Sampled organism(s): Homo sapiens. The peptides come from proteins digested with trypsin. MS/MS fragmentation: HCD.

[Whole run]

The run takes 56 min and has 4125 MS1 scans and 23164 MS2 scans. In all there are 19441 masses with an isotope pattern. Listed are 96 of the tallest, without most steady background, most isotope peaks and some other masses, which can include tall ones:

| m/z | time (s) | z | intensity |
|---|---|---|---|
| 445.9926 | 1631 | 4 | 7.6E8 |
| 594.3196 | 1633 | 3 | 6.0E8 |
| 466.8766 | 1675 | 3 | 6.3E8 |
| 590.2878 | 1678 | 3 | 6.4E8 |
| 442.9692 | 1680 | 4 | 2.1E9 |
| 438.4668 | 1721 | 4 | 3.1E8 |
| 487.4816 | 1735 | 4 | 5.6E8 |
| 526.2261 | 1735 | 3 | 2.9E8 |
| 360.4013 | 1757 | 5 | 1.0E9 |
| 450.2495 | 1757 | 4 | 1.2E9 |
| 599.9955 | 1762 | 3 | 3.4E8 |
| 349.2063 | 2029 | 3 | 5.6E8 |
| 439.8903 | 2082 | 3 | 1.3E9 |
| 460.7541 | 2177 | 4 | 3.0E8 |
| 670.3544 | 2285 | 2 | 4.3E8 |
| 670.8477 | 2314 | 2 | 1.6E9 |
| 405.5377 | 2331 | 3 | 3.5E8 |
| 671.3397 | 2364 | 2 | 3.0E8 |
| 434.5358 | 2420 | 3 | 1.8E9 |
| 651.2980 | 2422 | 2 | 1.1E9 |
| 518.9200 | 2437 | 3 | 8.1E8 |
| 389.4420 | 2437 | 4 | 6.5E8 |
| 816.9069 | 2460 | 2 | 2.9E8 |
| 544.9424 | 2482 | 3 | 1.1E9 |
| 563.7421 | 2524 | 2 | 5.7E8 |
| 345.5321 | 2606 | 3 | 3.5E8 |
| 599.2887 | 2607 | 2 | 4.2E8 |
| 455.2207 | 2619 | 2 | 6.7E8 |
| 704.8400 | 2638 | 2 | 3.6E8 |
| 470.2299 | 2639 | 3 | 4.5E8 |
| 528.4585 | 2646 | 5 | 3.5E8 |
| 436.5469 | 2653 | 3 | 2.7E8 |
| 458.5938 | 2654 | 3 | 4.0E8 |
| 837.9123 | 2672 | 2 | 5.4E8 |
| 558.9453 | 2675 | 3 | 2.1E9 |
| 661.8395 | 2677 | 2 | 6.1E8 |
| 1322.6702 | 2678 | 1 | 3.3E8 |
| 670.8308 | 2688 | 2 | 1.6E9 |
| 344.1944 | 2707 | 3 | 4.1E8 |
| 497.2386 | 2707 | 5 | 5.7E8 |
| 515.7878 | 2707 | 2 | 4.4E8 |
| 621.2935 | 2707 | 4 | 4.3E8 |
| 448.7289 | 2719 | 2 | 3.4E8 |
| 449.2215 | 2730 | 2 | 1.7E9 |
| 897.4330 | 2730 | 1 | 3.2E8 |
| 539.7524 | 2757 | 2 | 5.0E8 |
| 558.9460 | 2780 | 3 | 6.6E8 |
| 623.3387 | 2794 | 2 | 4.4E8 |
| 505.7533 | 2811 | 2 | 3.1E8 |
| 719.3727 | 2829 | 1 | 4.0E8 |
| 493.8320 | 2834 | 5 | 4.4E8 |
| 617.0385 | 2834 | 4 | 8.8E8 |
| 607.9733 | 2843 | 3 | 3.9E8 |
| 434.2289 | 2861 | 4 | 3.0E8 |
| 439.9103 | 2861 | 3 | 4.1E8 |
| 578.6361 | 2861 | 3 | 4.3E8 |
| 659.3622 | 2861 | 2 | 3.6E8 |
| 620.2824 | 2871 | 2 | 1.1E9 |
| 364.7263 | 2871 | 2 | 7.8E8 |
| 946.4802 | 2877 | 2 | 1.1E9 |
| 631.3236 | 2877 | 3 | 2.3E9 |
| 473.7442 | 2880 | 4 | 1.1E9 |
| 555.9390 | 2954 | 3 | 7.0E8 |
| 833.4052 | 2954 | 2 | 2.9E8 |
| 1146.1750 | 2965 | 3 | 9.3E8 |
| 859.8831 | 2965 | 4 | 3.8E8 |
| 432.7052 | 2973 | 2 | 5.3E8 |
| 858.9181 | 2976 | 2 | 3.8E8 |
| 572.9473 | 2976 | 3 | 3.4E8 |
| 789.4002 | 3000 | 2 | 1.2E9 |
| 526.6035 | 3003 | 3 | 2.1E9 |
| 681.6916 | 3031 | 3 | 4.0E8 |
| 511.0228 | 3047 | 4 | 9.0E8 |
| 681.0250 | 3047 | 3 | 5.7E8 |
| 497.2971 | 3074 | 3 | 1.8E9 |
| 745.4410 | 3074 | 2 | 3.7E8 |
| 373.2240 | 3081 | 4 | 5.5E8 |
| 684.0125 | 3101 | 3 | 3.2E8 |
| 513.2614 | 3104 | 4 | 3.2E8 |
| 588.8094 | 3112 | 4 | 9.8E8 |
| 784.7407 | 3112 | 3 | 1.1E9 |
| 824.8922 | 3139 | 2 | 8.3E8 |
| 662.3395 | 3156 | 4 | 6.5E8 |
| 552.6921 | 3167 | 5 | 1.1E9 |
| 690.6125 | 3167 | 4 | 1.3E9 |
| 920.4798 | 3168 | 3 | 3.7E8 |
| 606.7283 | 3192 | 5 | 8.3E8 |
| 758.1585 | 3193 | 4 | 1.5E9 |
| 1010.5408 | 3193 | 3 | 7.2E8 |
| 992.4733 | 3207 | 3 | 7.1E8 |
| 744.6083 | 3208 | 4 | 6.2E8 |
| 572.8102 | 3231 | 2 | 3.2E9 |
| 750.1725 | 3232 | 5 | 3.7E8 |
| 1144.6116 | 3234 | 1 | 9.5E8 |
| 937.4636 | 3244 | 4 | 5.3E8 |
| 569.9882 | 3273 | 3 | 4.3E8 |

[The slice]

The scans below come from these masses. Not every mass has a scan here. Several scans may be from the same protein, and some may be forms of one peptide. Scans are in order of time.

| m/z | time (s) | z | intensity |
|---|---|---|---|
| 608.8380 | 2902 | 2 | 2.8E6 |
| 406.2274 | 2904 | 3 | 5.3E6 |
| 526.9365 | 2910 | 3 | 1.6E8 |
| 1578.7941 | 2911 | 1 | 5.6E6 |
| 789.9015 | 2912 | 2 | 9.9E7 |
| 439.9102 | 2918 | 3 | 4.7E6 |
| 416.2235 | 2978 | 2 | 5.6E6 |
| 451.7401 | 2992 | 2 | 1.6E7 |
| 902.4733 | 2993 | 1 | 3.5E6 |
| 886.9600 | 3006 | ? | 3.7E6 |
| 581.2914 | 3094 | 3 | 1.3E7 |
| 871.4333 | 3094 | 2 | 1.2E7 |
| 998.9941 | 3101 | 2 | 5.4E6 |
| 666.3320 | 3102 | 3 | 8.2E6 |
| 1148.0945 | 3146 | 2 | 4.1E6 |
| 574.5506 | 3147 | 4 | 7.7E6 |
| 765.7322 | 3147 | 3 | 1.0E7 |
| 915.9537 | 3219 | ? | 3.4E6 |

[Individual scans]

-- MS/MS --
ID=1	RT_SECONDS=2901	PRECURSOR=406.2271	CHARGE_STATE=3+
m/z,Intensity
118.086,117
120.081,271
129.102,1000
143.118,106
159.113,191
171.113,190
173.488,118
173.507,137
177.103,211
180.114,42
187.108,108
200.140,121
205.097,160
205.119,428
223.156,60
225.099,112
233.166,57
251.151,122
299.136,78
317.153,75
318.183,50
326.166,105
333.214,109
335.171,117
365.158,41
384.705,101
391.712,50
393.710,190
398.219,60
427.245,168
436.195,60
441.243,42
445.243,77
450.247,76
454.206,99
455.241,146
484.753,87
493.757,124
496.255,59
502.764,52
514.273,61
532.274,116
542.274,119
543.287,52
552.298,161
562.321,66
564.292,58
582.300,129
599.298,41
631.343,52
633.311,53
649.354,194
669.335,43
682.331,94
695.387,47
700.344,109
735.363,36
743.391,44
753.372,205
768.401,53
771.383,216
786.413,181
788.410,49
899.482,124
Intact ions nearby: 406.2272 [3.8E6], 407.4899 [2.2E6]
Best match: LGFLHSGTAKSV
Posterior probability: 99%
Ions assigned: 118.086 (y1) | 205.119 (y2) | 333.214 (y3) | 562.321 (y6) | 649.354 (y7) | 786.413 (y8) | 393.710 (y8^2+) | 552.298 (y11^2+) | 171.113 (b2) | 318.183 (b3) | 187.108 (y2-18) | 631.343 (y7-18) | 768.401 (y8-18) | 384.705 (y8-18^2+) | 441.243 (y9-18^2+) | 543.287 (y11-18^2+) | 143.118 (a2) | 398.219 (int(FLH)) | 455.241 (int(GFLH)) | 120.081 (imm(F))

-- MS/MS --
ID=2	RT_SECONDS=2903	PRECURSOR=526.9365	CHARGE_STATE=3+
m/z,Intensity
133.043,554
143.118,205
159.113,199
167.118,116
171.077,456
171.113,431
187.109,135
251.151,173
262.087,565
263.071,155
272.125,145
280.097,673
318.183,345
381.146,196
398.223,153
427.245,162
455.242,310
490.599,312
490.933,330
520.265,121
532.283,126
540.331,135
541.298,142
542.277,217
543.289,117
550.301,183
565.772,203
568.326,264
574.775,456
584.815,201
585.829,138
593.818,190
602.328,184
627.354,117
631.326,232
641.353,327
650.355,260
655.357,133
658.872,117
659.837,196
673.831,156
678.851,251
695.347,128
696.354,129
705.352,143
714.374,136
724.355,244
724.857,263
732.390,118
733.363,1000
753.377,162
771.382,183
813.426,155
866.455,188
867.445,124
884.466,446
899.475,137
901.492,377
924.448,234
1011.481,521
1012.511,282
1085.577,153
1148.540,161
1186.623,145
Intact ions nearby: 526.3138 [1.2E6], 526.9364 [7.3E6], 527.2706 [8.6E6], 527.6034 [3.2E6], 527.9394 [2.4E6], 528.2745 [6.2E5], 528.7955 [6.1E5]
Compared with scan 1, the neutral mass is about 362.13 Da heavier. Shared peaks include that scan's b2 and b3. Moved by the same mass, divided by the ion's charge: scan 1's y3 to 695.347 (y6 here), y6 to 924.448 (y9 here), y7 to 1011.481 (y10 here), y8 to 1148.540 (y11 here), y8^2+ to 574.775 (y11^2+ here).
Best match: LGFLHSGTAKSVTC[Carbamidomethyl]T
Posterior probability: 99%
Ions assigned: 280.097 (y2) | 381.146 (y3) | 695.347 (y6) | 924.448 (y9) | 1011.481 (y10) | 1148.540 (y11) | 574.775 (y11^2+) | 733.363 (y14^2+) | 171.113 (b2) | 318.183 (b3) | 568.326 (b5) | 655.357 (b6) | 813.426 (b8) | 884.466 (b9) | 550.301 (b11^2+) | 650.355 (b13^2+) | 262.087 (y2-18) | 565.772 (y11-18^2+) | 724.355 (y14-18^2+) | 866.455 (b9-18) | 541.298 (b11-18^2+) | 641.353 (b13-18^2+) | 143.118 (a2) | 540.331 (a5) | 159.113 (int(SV-28)) | 187.109 (int(SV)) | 251.151 (int(LH)) | 398.223 (int(FLH)) | 455.242 (int(GFLH)) | 133.043 (imm(C(cam))) | 724.857 (y14-18^2+ 13C)

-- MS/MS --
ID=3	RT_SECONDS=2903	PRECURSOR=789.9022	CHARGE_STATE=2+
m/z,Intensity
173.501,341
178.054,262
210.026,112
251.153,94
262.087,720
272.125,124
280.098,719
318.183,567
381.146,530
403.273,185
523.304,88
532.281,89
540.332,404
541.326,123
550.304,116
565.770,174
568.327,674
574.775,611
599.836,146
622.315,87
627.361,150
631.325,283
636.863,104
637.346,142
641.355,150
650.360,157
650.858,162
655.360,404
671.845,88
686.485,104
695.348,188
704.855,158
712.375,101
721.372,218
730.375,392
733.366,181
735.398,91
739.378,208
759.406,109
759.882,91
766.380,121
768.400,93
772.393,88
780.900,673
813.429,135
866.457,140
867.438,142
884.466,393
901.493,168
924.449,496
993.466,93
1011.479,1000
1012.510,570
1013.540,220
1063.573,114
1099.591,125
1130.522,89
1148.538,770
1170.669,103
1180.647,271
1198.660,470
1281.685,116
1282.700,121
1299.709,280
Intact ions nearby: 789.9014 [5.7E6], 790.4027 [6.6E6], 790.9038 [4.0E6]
Same neutral mass as scan 2, in a different charge state and at about the same time. Shared peaks include scan 2's y2, y3, y6, y9, y10, y11, y11^2+ and y14^2+.
Best match: LGFLHSGTAKSVTC[Carbamidomethyl]T
Posterior probability: 99%
Ions assigned: 280.098 (y2) | 381.146 (y3) | 695.348 (y6) | 766.380 (y7) | 867.438 (y8) | 924.449 (y9) | 1011.479 (y10) | 1148.538 (y11) | 574.775 (y11^2+) | 631.325 (y12^2+) | 704.855 (y13^2+) | 733.366 (y14^2+) | 318.183 (b3) | 568.327 (b5) | 655.360 (b6) | 712.375 (b7) | 813.429 (b8) | 884.466 (b9) | 1099.591 (b11) | 550.304 (b11^2+) | 1198.660 (b12) | 599.836 (b12^2+) | 1299.709 (b13) | 650.360 (b13^2+) | 730.375 (b14^2+) | 262.087 (y2-18) | 993.466 (y10-18) | 1130.522 (y11-18) | 565.770 (y11-18^2+) | 622.315 (y12-18^2+) | 637.346 (b6-18) | 866.457 (b9-18) | 1180.647 (b12-18) | 1282.700 (b13-17) | 641.355 (b13-18^2+) | 721.372 (b14-18^2+) | 540.332 (a5) | 627.361 (a6) | 1170.669 (a12) | 780.900 (precursor-18^2+) | 251.153 (int(LH)) | 650.858 (b13^2+ 13C)

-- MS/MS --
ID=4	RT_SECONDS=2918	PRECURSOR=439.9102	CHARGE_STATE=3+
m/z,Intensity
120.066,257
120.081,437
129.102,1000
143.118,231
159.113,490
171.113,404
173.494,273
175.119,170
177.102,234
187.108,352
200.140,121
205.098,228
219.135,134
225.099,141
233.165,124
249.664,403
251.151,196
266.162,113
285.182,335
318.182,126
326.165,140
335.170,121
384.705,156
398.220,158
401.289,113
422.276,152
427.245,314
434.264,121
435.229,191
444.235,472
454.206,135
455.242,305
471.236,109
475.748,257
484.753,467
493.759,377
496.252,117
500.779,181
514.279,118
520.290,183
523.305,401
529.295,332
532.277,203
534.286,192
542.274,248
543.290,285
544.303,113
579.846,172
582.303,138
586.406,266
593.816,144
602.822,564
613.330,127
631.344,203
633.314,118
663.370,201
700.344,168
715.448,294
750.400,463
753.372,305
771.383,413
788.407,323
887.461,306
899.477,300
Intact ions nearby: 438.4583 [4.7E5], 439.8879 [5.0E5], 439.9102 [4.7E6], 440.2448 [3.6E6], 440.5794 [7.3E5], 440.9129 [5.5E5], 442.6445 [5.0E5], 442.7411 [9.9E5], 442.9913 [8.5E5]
Relative to scan 1, the neutral mass is about 101.05 Da heavier. Shared peaks include scan 1's b2 and b3. Moved by the same mass: scan 1's y1 to 219.135 (y2 here), y3 to 434.264 (y4 here), y6 to 663.370 (y7 here), y7 to 750.400 (y8 here), y8 to 887.461 (y9 here).
Best match: LGFLHSGTAKSVT
Posterior probability: 99%
Ions assigned: 120.066 (y1) | 219.135 (y2) | 434.264 (y4) | 663.370 (y7) | 750.400 (y8) | 887.461 (y9) | 444.235 (y9^2+) | 500.779 (y10^2+) | 602.822 (y12^2+) | 171.113 (b2) | 318.182 (b3) | 435.229 (y9-18^2+) | 593.816 (y12-18^2+) | 143.118 (a2) | 398.220 (int(FLH)) | 455.242 (int(GFLH)) | 120.081 (imm(F))

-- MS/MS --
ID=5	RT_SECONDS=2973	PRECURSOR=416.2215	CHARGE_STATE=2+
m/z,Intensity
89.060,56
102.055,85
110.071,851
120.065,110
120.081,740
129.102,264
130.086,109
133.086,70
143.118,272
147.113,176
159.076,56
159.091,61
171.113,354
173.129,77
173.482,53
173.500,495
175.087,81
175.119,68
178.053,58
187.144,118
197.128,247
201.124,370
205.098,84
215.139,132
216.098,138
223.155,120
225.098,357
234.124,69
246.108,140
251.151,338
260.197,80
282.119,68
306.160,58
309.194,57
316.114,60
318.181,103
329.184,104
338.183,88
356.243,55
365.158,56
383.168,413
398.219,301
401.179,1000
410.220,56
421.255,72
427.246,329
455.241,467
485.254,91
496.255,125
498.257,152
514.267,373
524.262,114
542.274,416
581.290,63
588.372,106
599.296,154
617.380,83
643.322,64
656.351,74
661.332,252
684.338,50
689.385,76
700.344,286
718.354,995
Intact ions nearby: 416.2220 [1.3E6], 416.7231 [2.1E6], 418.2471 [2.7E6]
Relative to scan 1, the neutral mass is about 385.23 Da lighter. The peaks in common include scan 1's b2 and b3. Shifted by that mass: scan 1's y8 to 401.179 (y4 here).
Best match: LGFLHSGT
Posterior probability: 99%
Ions assigned: 120.065 (y1) | 401.179 (y4) | 514.267 (y5) | 661.332 (y6) | 718.354 (y7) | 171.113 (b2) | 318.181 (b3) | 102.055 (y1-18) | 159.076 (y2-18) | 246.108 (y3-18) | 383.168 (y4-18) | 496.255 (y5-18) | 643.322 (y6-18) | 700.344 (y7-18) | 143.118 (a2) | 205.098 (int(GF)) | 223.155 (int(LH-28)) | 225.098 (int(HS)) | 251.151 (int(LH)) | 282.119 (int(HSG)) | 338.183 (int(LHS)) | 398.219 (int(FLH)) | 455.241 (int(GFLH)) | 485.254 (int(FLHS)) | 110.071 (imm(H)) | 120.081 (imm(F))

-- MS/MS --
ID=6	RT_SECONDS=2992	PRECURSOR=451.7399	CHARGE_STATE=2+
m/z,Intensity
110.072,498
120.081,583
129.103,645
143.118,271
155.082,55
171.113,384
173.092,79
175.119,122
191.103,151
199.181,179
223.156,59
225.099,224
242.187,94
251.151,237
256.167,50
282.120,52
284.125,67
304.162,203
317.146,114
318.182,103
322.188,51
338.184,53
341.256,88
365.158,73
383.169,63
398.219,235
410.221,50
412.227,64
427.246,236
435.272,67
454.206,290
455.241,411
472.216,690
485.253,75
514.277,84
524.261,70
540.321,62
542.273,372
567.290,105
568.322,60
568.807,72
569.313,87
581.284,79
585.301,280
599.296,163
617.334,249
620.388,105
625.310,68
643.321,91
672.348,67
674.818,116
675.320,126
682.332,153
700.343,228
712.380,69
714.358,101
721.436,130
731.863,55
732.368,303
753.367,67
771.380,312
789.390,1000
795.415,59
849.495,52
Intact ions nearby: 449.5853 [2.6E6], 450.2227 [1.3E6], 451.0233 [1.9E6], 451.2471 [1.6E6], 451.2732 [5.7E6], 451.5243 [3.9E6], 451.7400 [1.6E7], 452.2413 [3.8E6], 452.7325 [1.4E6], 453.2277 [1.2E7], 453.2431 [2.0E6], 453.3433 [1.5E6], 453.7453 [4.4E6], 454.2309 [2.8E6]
Relative to scan 5, this peptide measures about 71.04 Da heavier. Shared peaks include scan 5's b2 and b3. Shifted by that mass: that scan's y1 to 191.103 (y2 here), y4 to 472.216 (y5 here), y5 to 585.301 (y6 here), y6 to 732.368 (y7 here), y7 to 789.390 (y8 here).
Best match: LGFLHSGTA
Posterior probability: 99%
Ions assigned: 191.103 (y2) | 472.216 (y5) | 585.301 (y6) | 732.368 (y7) | 789.390 (y8) | 171.113 (b2) | 318.182 (b3) | 568.322 (b5) | 712.380 (b7) | 173.092 (y2-18) | 317.146 (y4-18) | 454.206 (y5-18) | 567.290 (y6-18) | 714.358 (y7-18) | 771.380 (y8-18) | 795.415 (b8-18) | 143.118 (a2) | 223.156 (int(LH-28)) | 225.099 (int(HS)) | 251.151 (int(LH)) | 282.120 (int(HSG)) | 338.184 (int(LHS)) | 383.169 (int(HSGT)) | 398.219 (int(FLH)) | 455.241 (int(GFLH)) | 485.253 (int(FLHS)) | 110.072 (imm(H)) | 120.081 (imm(F))

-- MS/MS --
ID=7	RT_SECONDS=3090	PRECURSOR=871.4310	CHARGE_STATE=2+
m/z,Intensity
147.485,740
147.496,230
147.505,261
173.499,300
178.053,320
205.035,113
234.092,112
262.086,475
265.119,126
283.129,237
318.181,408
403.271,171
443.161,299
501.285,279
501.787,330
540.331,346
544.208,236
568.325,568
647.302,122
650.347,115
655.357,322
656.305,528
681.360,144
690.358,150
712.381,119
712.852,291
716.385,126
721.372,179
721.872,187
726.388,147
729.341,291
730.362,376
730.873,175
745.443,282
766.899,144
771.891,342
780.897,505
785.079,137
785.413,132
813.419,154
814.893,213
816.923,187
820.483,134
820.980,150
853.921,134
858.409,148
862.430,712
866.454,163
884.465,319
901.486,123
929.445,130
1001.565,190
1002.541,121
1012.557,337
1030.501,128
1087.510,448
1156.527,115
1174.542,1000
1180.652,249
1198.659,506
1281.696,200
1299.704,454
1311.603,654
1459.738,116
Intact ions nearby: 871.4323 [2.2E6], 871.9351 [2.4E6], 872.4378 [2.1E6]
Relative to scan 3, the neutral mass is about 163.06 Da heavier. The peaks in common include that scan's b3, b5, b6, b7, b8, b9, b12 and b13. Moved by the same mass: scan 3's y2 to 443.161 (y3 here), y3 to 544.208 (y4 here), y6 to 858.409 (y7 here), y7 to 929.445 (y8 here), y9 to 1087.510 (y10 here).
Best match: LGFLHSGTAKSVTC[Carbamidomethyl]TY
Posterior probability: 99%
Ions assigned: 283.129 (y2) | 443.161 (y3) | 544.208 (y4) | 858.409 (y7) | 929.445 (y8) | 1087.510 (y10) | 1174.542 (y11) | 1311.603 (y12) | 656.305 (y12^2+) | 712.852 (y13^2+) | 814.893 (y15^2+) | 318.181 (b3) | 568.325 (b5) | 655.357 (b6) | 712.381 (b7) | 813.419 (b8) | 884.465 (b9) | 1012.557 (b10) | 1198.659 (b12) | 1299.704 (b13) | 1459.738 (b14) | 780.897 (b15^2+) | 265.119 (y2-18) | 1156.527 (y11-18) | 647.302 (y12-18^2+) | 866.454 (b9-18) | 1180.652 (b12-18) | 1281.696 (b13-18) | 721.372 (b14-18^2+) | 771.891 (b15-18^2+) | 540.331 (a5) | 862.430 (precursor-18^2+) | 234.092 (int(TC[Carbamidomethyl]-28)) | 262.086 (int(TC[Carbamidomethyl])) | 721.872 (b14-18^2+ 13C)

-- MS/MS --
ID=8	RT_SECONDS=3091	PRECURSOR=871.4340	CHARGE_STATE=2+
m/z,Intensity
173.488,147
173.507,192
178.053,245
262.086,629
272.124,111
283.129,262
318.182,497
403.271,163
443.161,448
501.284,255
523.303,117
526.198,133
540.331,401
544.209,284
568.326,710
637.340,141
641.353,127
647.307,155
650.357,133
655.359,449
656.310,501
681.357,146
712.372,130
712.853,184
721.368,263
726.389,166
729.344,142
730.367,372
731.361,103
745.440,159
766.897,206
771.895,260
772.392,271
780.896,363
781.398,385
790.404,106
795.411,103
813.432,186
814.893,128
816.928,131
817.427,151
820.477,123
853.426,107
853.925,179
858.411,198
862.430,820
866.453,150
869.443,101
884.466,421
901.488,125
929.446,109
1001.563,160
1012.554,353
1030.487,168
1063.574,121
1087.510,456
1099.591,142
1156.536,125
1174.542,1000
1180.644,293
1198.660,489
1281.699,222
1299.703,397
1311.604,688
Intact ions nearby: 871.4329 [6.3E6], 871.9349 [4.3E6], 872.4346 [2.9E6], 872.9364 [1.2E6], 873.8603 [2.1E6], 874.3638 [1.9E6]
The same precursor as scan 7 and at about the same time. Shared peaks include that scan's y7, y8, y10, y11, y12, y12^2+, y13^2+ and y15^2+.
Best match: LGFLHSGTAKSVTC[Carbamidomethyl]TY
Posterior probability: 99%
Ions assigned: 283.129 (y2) | 443.161 (y3) | 544.209 (y4) | 858.411 (y7) | 929.446 (y8) | 1030.487 (y9) | 1087.510 (y10) | 1174.542 (y11) | 1311.604 (y12) | 656.310 (y12^2+) | 712.853 (y13^2+) | 814.893 (y15^2+) | 318.182 (b3) | 568.326 (b5) | 655.359 (b6) | 712.372 (b7) | 813.432 (b8) | 884.466 (b9) | 1012.554 (b10) | 1099.591 (b11) | 1198.660 (b12) | 1299.703 (b13) | 650.357 (b13^2+) | 730.367 (b14^2+) | 780.896 (b15^2+) | 526.198 (y4-18) | 1156.536 (y11-18) | 637.340 (b6-18) | 795.411 (b8-18) | 866.453 (b9-18) | 1180.644 (b12-18) | 1281.699 (b13-18) | 641.353 (b13-18^2+) | 721.368 (b14-18^2+) | 771.895 (b15-18^2+) | 540.331 (a5) | 862.430 (precursor-18^2+) | 262.086 (int(TC[Carbamidomethyl])) | 772.392 (b15-18^2+ 13C) | 781.398 (b15^2+ 13C)

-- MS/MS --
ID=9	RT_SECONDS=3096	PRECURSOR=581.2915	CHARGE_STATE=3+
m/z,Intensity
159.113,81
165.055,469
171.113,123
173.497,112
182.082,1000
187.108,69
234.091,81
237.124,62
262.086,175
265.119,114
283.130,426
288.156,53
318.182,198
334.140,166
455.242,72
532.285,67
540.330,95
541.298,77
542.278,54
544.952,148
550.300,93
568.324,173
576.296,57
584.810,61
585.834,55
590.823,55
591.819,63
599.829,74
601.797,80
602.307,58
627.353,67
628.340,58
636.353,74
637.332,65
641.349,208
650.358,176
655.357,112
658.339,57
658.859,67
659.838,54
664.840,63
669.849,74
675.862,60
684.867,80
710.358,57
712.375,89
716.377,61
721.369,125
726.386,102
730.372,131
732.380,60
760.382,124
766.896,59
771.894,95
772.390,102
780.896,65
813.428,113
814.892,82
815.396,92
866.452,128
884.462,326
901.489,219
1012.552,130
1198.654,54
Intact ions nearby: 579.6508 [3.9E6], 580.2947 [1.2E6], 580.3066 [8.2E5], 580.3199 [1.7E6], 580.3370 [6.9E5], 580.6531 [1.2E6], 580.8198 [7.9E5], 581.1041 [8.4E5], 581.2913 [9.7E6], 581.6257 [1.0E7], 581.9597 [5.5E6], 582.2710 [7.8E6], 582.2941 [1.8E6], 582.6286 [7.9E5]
Same neutral mass as scan 8, at another charge and at about the same time. Recurring here: scan 8's b9, b10, b12, b13^2+, b14^2+, b15^2+, y2 and y15^2+.
Best match: LGFLHSGTAKSVTC[Carbamidomethyl]TY
Posterior probability: 99%
Ions assigned: 182.082 (y1) | 283.130 (y2) | 814.892 (y15^2+) | 171.113 (b2) | 318.182 (b3) | 568.324 (b5) | 655.357 (b6) | 712.375 (b7) | 813.428 (b8) | 884.462 (b9) | 1012.552 (b10) | 550.300 (b11^2+) | 1198.654 (b12) | 599.829 (b12^2+) | 650.358 (b13^2+) | 730.372 (b14^2+) | 780.896 (b15^2+) | 265.119 (y2-18) | 866.452 (b9-18) | 541.298 (b11-18^2+) | 590.823 (b12-18^2+) | 641.349 (b13-18^2+) | 721.369 (b14-18^2+) | 771.894 (b15-18^2+) | 772.390 (b15-17^2+) | 540.330 (a5) | 159.113 (int(SV-28)) | 187.108 (int(SV)) | 234.091 (int(TC[Carbamidomethyl]-28)) | 262.086 (int(TC[Carbamidomethyl])) | 288.156 (int(SVT)) | 455.242 (int(GFLH)) | 815.396 (y15^2+ 13C)

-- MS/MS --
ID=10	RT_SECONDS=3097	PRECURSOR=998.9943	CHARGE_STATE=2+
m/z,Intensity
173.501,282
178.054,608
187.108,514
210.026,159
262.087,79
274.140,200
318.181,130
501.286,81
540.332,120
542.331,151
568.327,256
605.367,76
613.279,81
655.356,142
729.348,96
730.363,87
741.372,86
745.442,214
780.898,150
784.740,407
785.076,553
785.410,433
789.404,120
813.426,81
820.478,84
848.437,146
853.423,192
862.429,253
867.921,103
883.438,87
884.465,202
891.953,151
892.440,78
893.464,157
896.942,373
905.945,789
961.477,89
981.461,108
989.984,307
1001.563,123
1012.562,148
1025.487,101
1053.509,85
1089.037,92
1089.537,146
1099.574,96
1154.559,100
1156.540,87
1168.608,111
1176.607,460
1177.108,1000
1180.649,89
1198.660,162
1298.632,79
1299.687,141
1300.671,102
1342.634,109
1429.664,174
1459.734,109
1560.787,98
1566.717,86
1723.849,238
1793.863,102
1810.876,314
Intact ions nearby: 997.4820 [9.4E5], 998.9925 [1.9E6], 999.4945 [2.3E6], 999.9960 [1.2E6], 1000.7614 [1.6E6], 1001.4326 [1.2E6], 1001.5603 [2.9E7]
Against scan 8, the neutral mass is about 255.12 Da heavier. Recurring here: that scan's b3, b5, b6, b8, b9, b10, b12 and b15^2+. Shifted by that mass: scan 8's y10 to 1342.634 (y13 here), y11 to 1429.664 (y14 here), y12 to 1566.717 (y15 here).
Best match: LGFLHSGTAKSVTC[Carbamidomethyl]TYSPA
Posterior probability: 99%
Ions assigned: 187.108 (y2) | 274.140 (y3) | 1342.634 (y13) | 1429.664 (y14) | 1566.717 (y15) | 318.181 (b3) | 568.327 (b5) | 655.356 (b6) | 813.426 (b8) | 884.465 (b9) | 1012.562 (b10) | 1198.660 (b12) | 1459.734 (b14) | 1560.787 (b15) | 780.898 (b15^2+) | 1723.849 (b16) | 862.429 (b16^2+) | 1810.876 (b17) | 905.945 (b17^2+) | 1180.649 (b12-18) | 853.423 (b16-18^2+) | 1793.863 (b17-17) | 896.942 (b17-18^2+) | 540.332 (a5) | 989.984 (precursor-18^2+) | 262.087 (int(TC[Carbamidomethyl]))

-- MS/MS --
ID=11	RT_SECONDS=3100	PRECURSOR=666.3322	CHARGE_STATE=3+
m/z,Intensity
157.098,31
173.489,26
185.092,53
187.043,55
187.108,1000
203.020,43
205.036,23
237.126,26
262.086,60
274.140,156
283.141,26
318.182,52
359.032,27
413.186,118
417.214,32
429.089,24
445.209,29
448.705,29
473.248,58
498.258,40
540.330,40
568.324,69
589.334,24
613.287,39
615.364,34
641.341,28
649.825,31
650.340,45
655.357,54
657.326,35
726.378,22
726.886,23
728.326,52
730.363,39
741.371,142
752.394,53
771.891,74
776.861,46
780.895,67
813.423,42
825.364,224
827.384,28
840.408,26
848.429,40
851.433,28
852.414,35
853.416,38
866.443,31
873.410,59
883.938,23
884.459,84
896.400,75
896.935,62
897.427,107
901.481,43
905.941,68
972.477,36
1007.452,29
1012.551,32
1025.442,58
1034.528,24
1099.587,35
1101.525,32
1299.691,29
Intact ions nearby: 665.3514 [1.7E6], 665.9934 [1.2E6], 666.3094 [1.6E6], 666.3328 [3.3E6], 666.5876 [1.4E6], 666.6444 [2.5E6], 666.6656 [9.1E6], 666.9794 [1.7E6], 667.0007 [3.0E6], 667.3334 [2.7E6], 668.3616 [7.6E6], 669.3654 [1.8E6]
Same neutral mass as scan 10, at another charge and at about the same time. Shared peaks include scan 10's b6, b8, b9, b10, b15^2+, b17^2+, y2 and y3.
Best match: LGFLHSGTAKSVTC[Carbamidomethyl]TYSPA
Posterior probability: 99%
Ions assigned: 187.108 (y2) | 274.140 (y3) | 840.408 (y16^2+) | 318.182 (b3) | 568.324 (b5) | 655.357 (b6) | 813.423 (b8) | 884.459 (b9) | 1012.551 (b10) | 1099.587 (b11) | 1299.691 (b13) | 730.363 (b14^2+) | 780.895 (b15^2+) | 905.941 (b17^2+) | 866.443 (b9-18) | 641.341 (b13-18^2+) | 771.891 (b15-18^2+) | 853.416 (b16-18^2+) | 896.935 (b17-18^2+) | 897.427 (b17-17^2+) | 540.330 (a5) | 157.098 (int(SP-28)) | 185.092 (int(SP)) | 262.086 (int(TC[Carbamidomethyl]))

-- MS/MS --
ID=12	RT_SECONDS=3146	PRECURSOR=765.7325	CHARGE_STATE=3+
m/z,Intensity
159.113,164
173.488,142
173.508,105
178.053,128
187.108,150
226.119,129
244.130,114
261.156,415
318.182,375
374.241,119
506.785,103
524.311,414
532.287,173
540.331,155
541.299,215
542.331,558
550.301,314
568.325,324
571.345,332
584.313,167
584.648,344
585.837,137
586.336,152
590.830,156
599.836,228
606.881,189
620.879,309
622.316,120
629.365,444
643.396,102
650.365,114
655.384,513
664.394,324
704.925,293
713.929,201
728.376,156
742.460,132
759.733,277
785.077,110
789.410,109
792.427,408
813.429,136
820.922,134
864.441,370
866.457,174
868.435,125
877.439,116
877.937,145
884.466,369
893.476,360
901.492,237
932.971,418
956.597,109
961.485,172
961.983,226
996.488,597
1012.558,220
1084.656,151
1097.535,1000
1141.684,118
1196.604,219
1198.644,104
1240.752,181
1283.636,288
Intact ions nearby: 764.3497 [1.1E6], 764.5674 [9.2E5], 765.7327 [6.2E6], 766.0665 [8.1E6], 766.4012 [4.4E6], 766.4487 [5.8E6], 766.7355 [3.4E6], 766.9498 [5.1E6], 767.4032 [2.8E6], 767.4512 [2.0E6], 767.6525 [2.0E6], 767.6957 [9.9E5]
Relative to scan 11, this peptide measures about 298.20 Da heavier. The peaks in common include that scan's b3, b5, b8, b9 and b10.
Best match: LGFLHSGTAKSVTCTYSPALNK
Posterior probability: 99%
Ions assigned: 261.156 (y2) | 374.241 (y3) | 542.331 (y5) | 629.365 (y6) | 792.427 (y7) | 893.476 (y8) | 996.488 (y9) | 1097.535 (y10) | 1196.604 (y11) | 1283.636 (y12) | 820.922 (y16^2+) | 864.441 (y17^2+) | 932.971 (y18^2+) | 318.182 (b3) | 568.325 (b5) | 813.429 (b8) | 884.466 (b9) | 1012.558 (b10) | 506.785 (b10^2+) | 550.301 (b11^2+) | 599.836 (b12^2+) | 650.365 (b13^2+) | 877.439 (b17^2+) | 961.485 (b19^2+) | 244.130 (y2-17) | 866.457 (b9-18) | 541.299 (b11-18^2+) | 590.830 (b12-18^2+) | 868.435 (b17-18^2+) | 540.331 (a5) | 759.733 (precursor-18^3+) | 159.113 (int(SV-28)) | 187.108 (int(SV)) | 877.937 (b17^2+ 13C) | 961.983 (b19^2+ 13C)

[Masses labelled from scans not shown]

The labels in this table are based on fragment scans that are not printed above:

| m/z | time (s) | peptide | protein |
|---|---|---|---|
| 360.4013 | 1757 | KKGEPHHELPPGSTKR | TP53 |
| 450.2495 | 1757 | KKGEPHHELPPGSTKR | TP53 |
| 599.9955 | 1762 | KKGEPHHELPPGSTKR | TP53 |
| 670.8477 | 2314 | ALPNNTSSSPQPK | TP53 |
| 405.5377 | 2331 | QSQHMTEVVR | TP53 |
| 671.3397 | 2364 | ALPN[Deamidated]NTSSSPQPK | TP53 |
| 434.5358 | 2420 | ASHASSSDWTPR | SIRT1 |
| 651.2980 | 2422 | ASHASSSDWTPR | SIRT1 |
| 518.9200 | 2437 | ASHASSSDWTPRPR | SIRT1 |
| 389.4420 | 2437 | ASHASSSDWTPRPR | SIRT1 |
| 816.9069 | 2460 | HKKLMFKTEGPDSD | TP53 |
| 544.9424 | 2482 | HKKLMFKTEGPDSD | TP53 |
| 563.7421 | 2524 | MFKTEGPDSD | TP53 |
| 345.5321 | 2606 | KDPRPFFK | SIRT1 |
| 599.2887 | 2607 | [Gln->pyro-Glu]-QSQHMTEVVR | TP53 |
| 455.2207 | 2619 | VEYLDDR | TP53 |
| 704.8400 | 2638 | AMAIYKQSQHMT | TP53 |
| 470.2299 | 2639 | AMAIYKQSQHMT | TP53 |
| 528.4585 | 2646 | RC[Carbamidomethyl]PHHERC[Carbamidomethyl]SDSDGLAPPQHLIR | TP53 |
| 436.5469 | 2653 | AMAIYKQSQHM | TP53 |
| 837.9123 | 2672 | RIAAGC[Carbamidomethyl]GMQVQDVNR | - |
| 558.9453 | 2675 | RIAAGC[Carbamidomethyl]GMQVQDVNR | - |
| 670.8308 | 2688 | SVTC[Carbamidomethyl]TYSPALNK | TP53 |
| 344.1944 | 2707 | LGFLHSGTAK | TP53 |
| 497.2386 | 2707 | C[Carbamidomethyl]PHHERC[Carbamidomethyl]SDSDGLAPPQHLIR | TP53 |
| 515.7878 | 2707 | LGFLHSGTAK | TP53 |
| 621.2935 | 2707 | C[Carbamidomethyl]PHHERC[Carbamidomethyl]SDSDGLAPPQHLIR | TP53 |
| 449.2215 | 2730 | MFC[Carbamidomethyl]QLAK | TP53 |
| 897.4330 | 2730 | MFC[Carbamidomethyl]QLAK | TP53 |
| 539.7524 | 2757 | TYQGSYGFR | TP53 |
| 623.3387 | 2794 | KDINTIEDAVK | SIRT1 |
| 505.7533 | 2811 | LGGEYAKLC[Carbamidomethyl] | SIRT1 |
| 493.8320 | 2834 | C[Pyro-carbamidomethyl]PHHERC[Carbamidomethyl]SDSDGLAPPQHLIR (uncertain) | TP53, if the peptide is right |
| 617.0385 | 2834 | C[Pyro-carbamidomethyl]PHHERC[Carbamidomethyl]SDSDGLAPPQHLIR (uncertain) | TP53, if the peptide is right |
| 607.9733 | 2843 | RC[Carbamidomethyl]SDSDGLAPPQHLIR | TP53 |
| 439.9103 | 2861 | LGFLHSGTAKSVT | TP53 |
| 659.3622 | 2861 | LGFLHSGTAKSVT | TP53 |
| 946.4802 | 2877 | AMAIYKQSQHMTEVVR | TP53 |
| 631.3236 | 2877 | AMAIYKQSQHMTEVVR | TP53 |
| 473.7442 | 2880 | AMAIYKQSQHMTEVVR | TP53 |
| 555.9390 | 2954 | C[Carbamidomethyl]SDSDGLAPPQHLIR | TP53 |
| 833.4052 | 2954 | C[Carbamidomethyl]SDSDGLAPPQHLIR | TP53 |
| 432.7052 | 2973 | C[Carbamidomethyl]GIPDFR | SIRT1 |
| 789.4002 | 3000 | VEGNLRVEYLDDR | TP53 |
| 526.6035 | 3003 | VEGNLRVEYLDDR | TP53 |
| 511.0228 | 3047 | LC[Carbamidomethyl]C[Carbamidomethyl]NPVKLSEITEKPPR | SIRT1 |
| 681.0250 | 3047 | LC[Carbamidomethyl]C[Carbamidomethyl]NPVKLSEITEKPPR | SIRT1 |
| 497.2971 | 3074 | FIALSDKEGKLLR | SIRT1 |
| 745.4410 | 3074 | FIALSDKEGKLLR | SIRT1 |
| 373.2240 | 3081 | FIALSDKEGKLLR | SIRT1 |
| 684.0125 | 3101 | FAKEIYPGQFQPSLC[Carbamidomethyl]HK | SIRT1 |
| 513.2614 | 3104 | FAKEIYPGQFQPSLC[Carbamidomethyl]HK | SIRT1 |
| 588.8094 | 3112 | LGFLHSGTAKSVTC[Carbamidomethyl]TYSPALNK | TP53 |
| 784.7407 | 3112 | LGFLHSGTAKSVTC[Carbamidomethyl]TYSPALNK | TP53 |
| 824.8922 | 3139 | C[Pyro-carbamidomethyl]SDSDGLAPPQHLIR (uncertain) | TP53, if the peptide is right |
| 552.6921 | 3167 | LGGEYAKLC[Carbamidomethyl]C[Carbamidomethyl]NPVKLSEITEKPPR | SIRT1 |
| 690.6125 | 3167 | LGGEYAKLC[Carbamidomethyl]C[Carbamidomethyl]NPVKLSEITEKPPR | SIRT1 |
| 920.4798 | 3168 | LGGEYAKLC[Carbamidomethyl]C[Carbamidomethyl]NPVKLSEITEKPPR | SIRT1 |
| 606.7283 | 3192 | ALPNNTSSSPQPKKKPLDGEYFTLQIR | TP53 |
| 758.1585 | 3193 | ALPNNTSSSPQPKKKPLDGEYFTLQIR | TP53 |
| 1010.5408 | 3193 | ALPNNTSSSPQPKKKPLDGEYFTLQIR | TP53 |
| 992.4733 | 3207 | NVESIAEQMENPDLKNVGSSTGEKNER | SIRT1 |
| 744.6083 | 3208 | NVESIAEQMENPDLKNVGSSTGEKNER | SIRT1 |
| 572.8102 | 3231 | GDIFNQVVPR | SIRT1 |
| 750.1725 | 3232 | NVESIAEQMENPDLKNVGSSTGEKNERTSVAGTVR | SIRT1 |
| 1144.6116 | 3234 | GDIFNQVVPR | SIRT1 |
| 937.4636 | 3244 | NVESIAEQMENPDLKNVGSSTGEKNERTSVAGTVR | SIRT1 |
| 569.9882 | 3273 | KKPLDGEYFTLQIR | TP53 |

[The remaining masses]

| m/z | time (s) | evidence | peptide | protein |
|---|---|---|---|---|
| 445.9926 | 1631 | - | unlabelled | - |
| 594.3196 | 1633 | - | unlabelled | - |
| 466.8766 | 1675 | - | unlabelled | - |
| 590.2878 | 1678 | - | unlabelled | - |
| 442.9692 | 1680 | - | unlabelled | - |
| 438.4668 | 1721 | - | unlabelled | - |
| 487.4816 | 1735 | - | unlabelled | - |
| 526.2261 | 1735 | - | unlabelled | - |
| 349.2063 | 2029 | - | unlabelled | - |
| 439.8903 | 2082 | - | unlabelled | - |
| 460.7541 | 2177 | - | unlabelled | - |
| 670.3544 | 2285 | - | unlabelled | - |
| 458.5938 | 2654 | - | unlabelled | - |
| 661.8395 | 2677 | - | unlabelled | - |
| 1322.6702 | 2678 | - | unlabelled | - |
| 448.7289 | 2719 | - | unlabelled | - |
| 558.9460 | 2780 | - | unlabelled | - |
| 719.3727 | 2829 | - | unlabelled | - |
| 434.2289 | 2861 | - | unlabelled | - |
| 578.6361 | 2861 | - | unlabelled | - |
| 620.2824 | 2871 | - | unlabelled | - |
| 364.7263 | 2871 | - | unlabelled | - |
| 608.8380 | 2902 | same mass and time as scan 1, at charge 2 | LGFLHSGTAKSV | TP53 |
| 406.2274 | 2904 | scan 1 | LGFLHSGTAKSV | TP53 |
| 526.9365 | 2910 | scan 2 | LGFLHSGTAKSVTC[Carbamidomethyl]T | TP53 |
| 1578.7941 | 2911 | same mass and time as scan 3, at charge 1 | LGFLHSGTAKSVTC[Carbamidomethyl]T | TP53 |
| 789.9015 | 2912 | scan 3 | LGFLHSGTAKSVTC[Carbamidomethyl]T | TP53 |
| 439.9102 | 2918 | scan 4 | LGFLHSGTAKSVT | TP53 |
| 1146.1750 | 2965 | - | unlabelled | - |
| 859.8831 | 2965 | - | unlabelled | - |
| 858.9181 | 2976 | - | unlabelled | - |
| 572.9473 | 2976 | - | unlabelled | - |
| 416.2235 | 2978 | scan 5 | LGFLHSGT | TP53 |
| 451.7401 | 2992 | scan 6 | LGFLHSGTA | TP53 |
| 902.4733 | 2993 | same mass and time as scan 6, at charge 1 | LGFLHSGTA | TP53 |
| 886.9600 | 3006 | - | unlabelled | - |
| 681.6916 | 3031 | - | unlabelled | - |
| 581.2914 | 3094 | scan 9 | LGFLHSGTAKSVTC[Carbamidomethyl]TY | TP53 |
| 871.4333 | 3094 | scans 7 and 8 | LGFLHSGTAKSVTC[Carbamidomethyl]TY | TP53 |
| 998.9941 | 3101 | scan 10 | LGFLHSGTAKSVTC[Carbamidomethyl]TYSPA | TP53 |
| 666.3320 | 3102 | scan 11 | LGFLHSGTAKSVTC[Carbamidomethyl]TYSPA | TP53 |
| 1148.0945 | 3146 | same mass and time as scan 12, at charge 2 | LGFLHSGTAKSVTCTYSPALNK | TP53 |
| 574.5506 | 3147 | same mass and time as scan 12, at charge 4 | LGFLHSGTAKSVTCTYSPALNK | TP53 |
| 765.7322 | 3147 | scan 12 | LGFLHSGTAKSVTCTYSPALNK | TP53 |
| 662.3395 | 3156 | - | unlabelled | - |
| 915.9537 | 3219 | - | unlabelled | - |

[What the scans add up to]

- Scans 1, 2, 3, 4, 5, 6, 7, 8, 9, 10, 11 and 12: 8 peptides of Cellular tumor antigen p53 (TP53, P04637). These scans cover residues 111-132 of its 393 residues.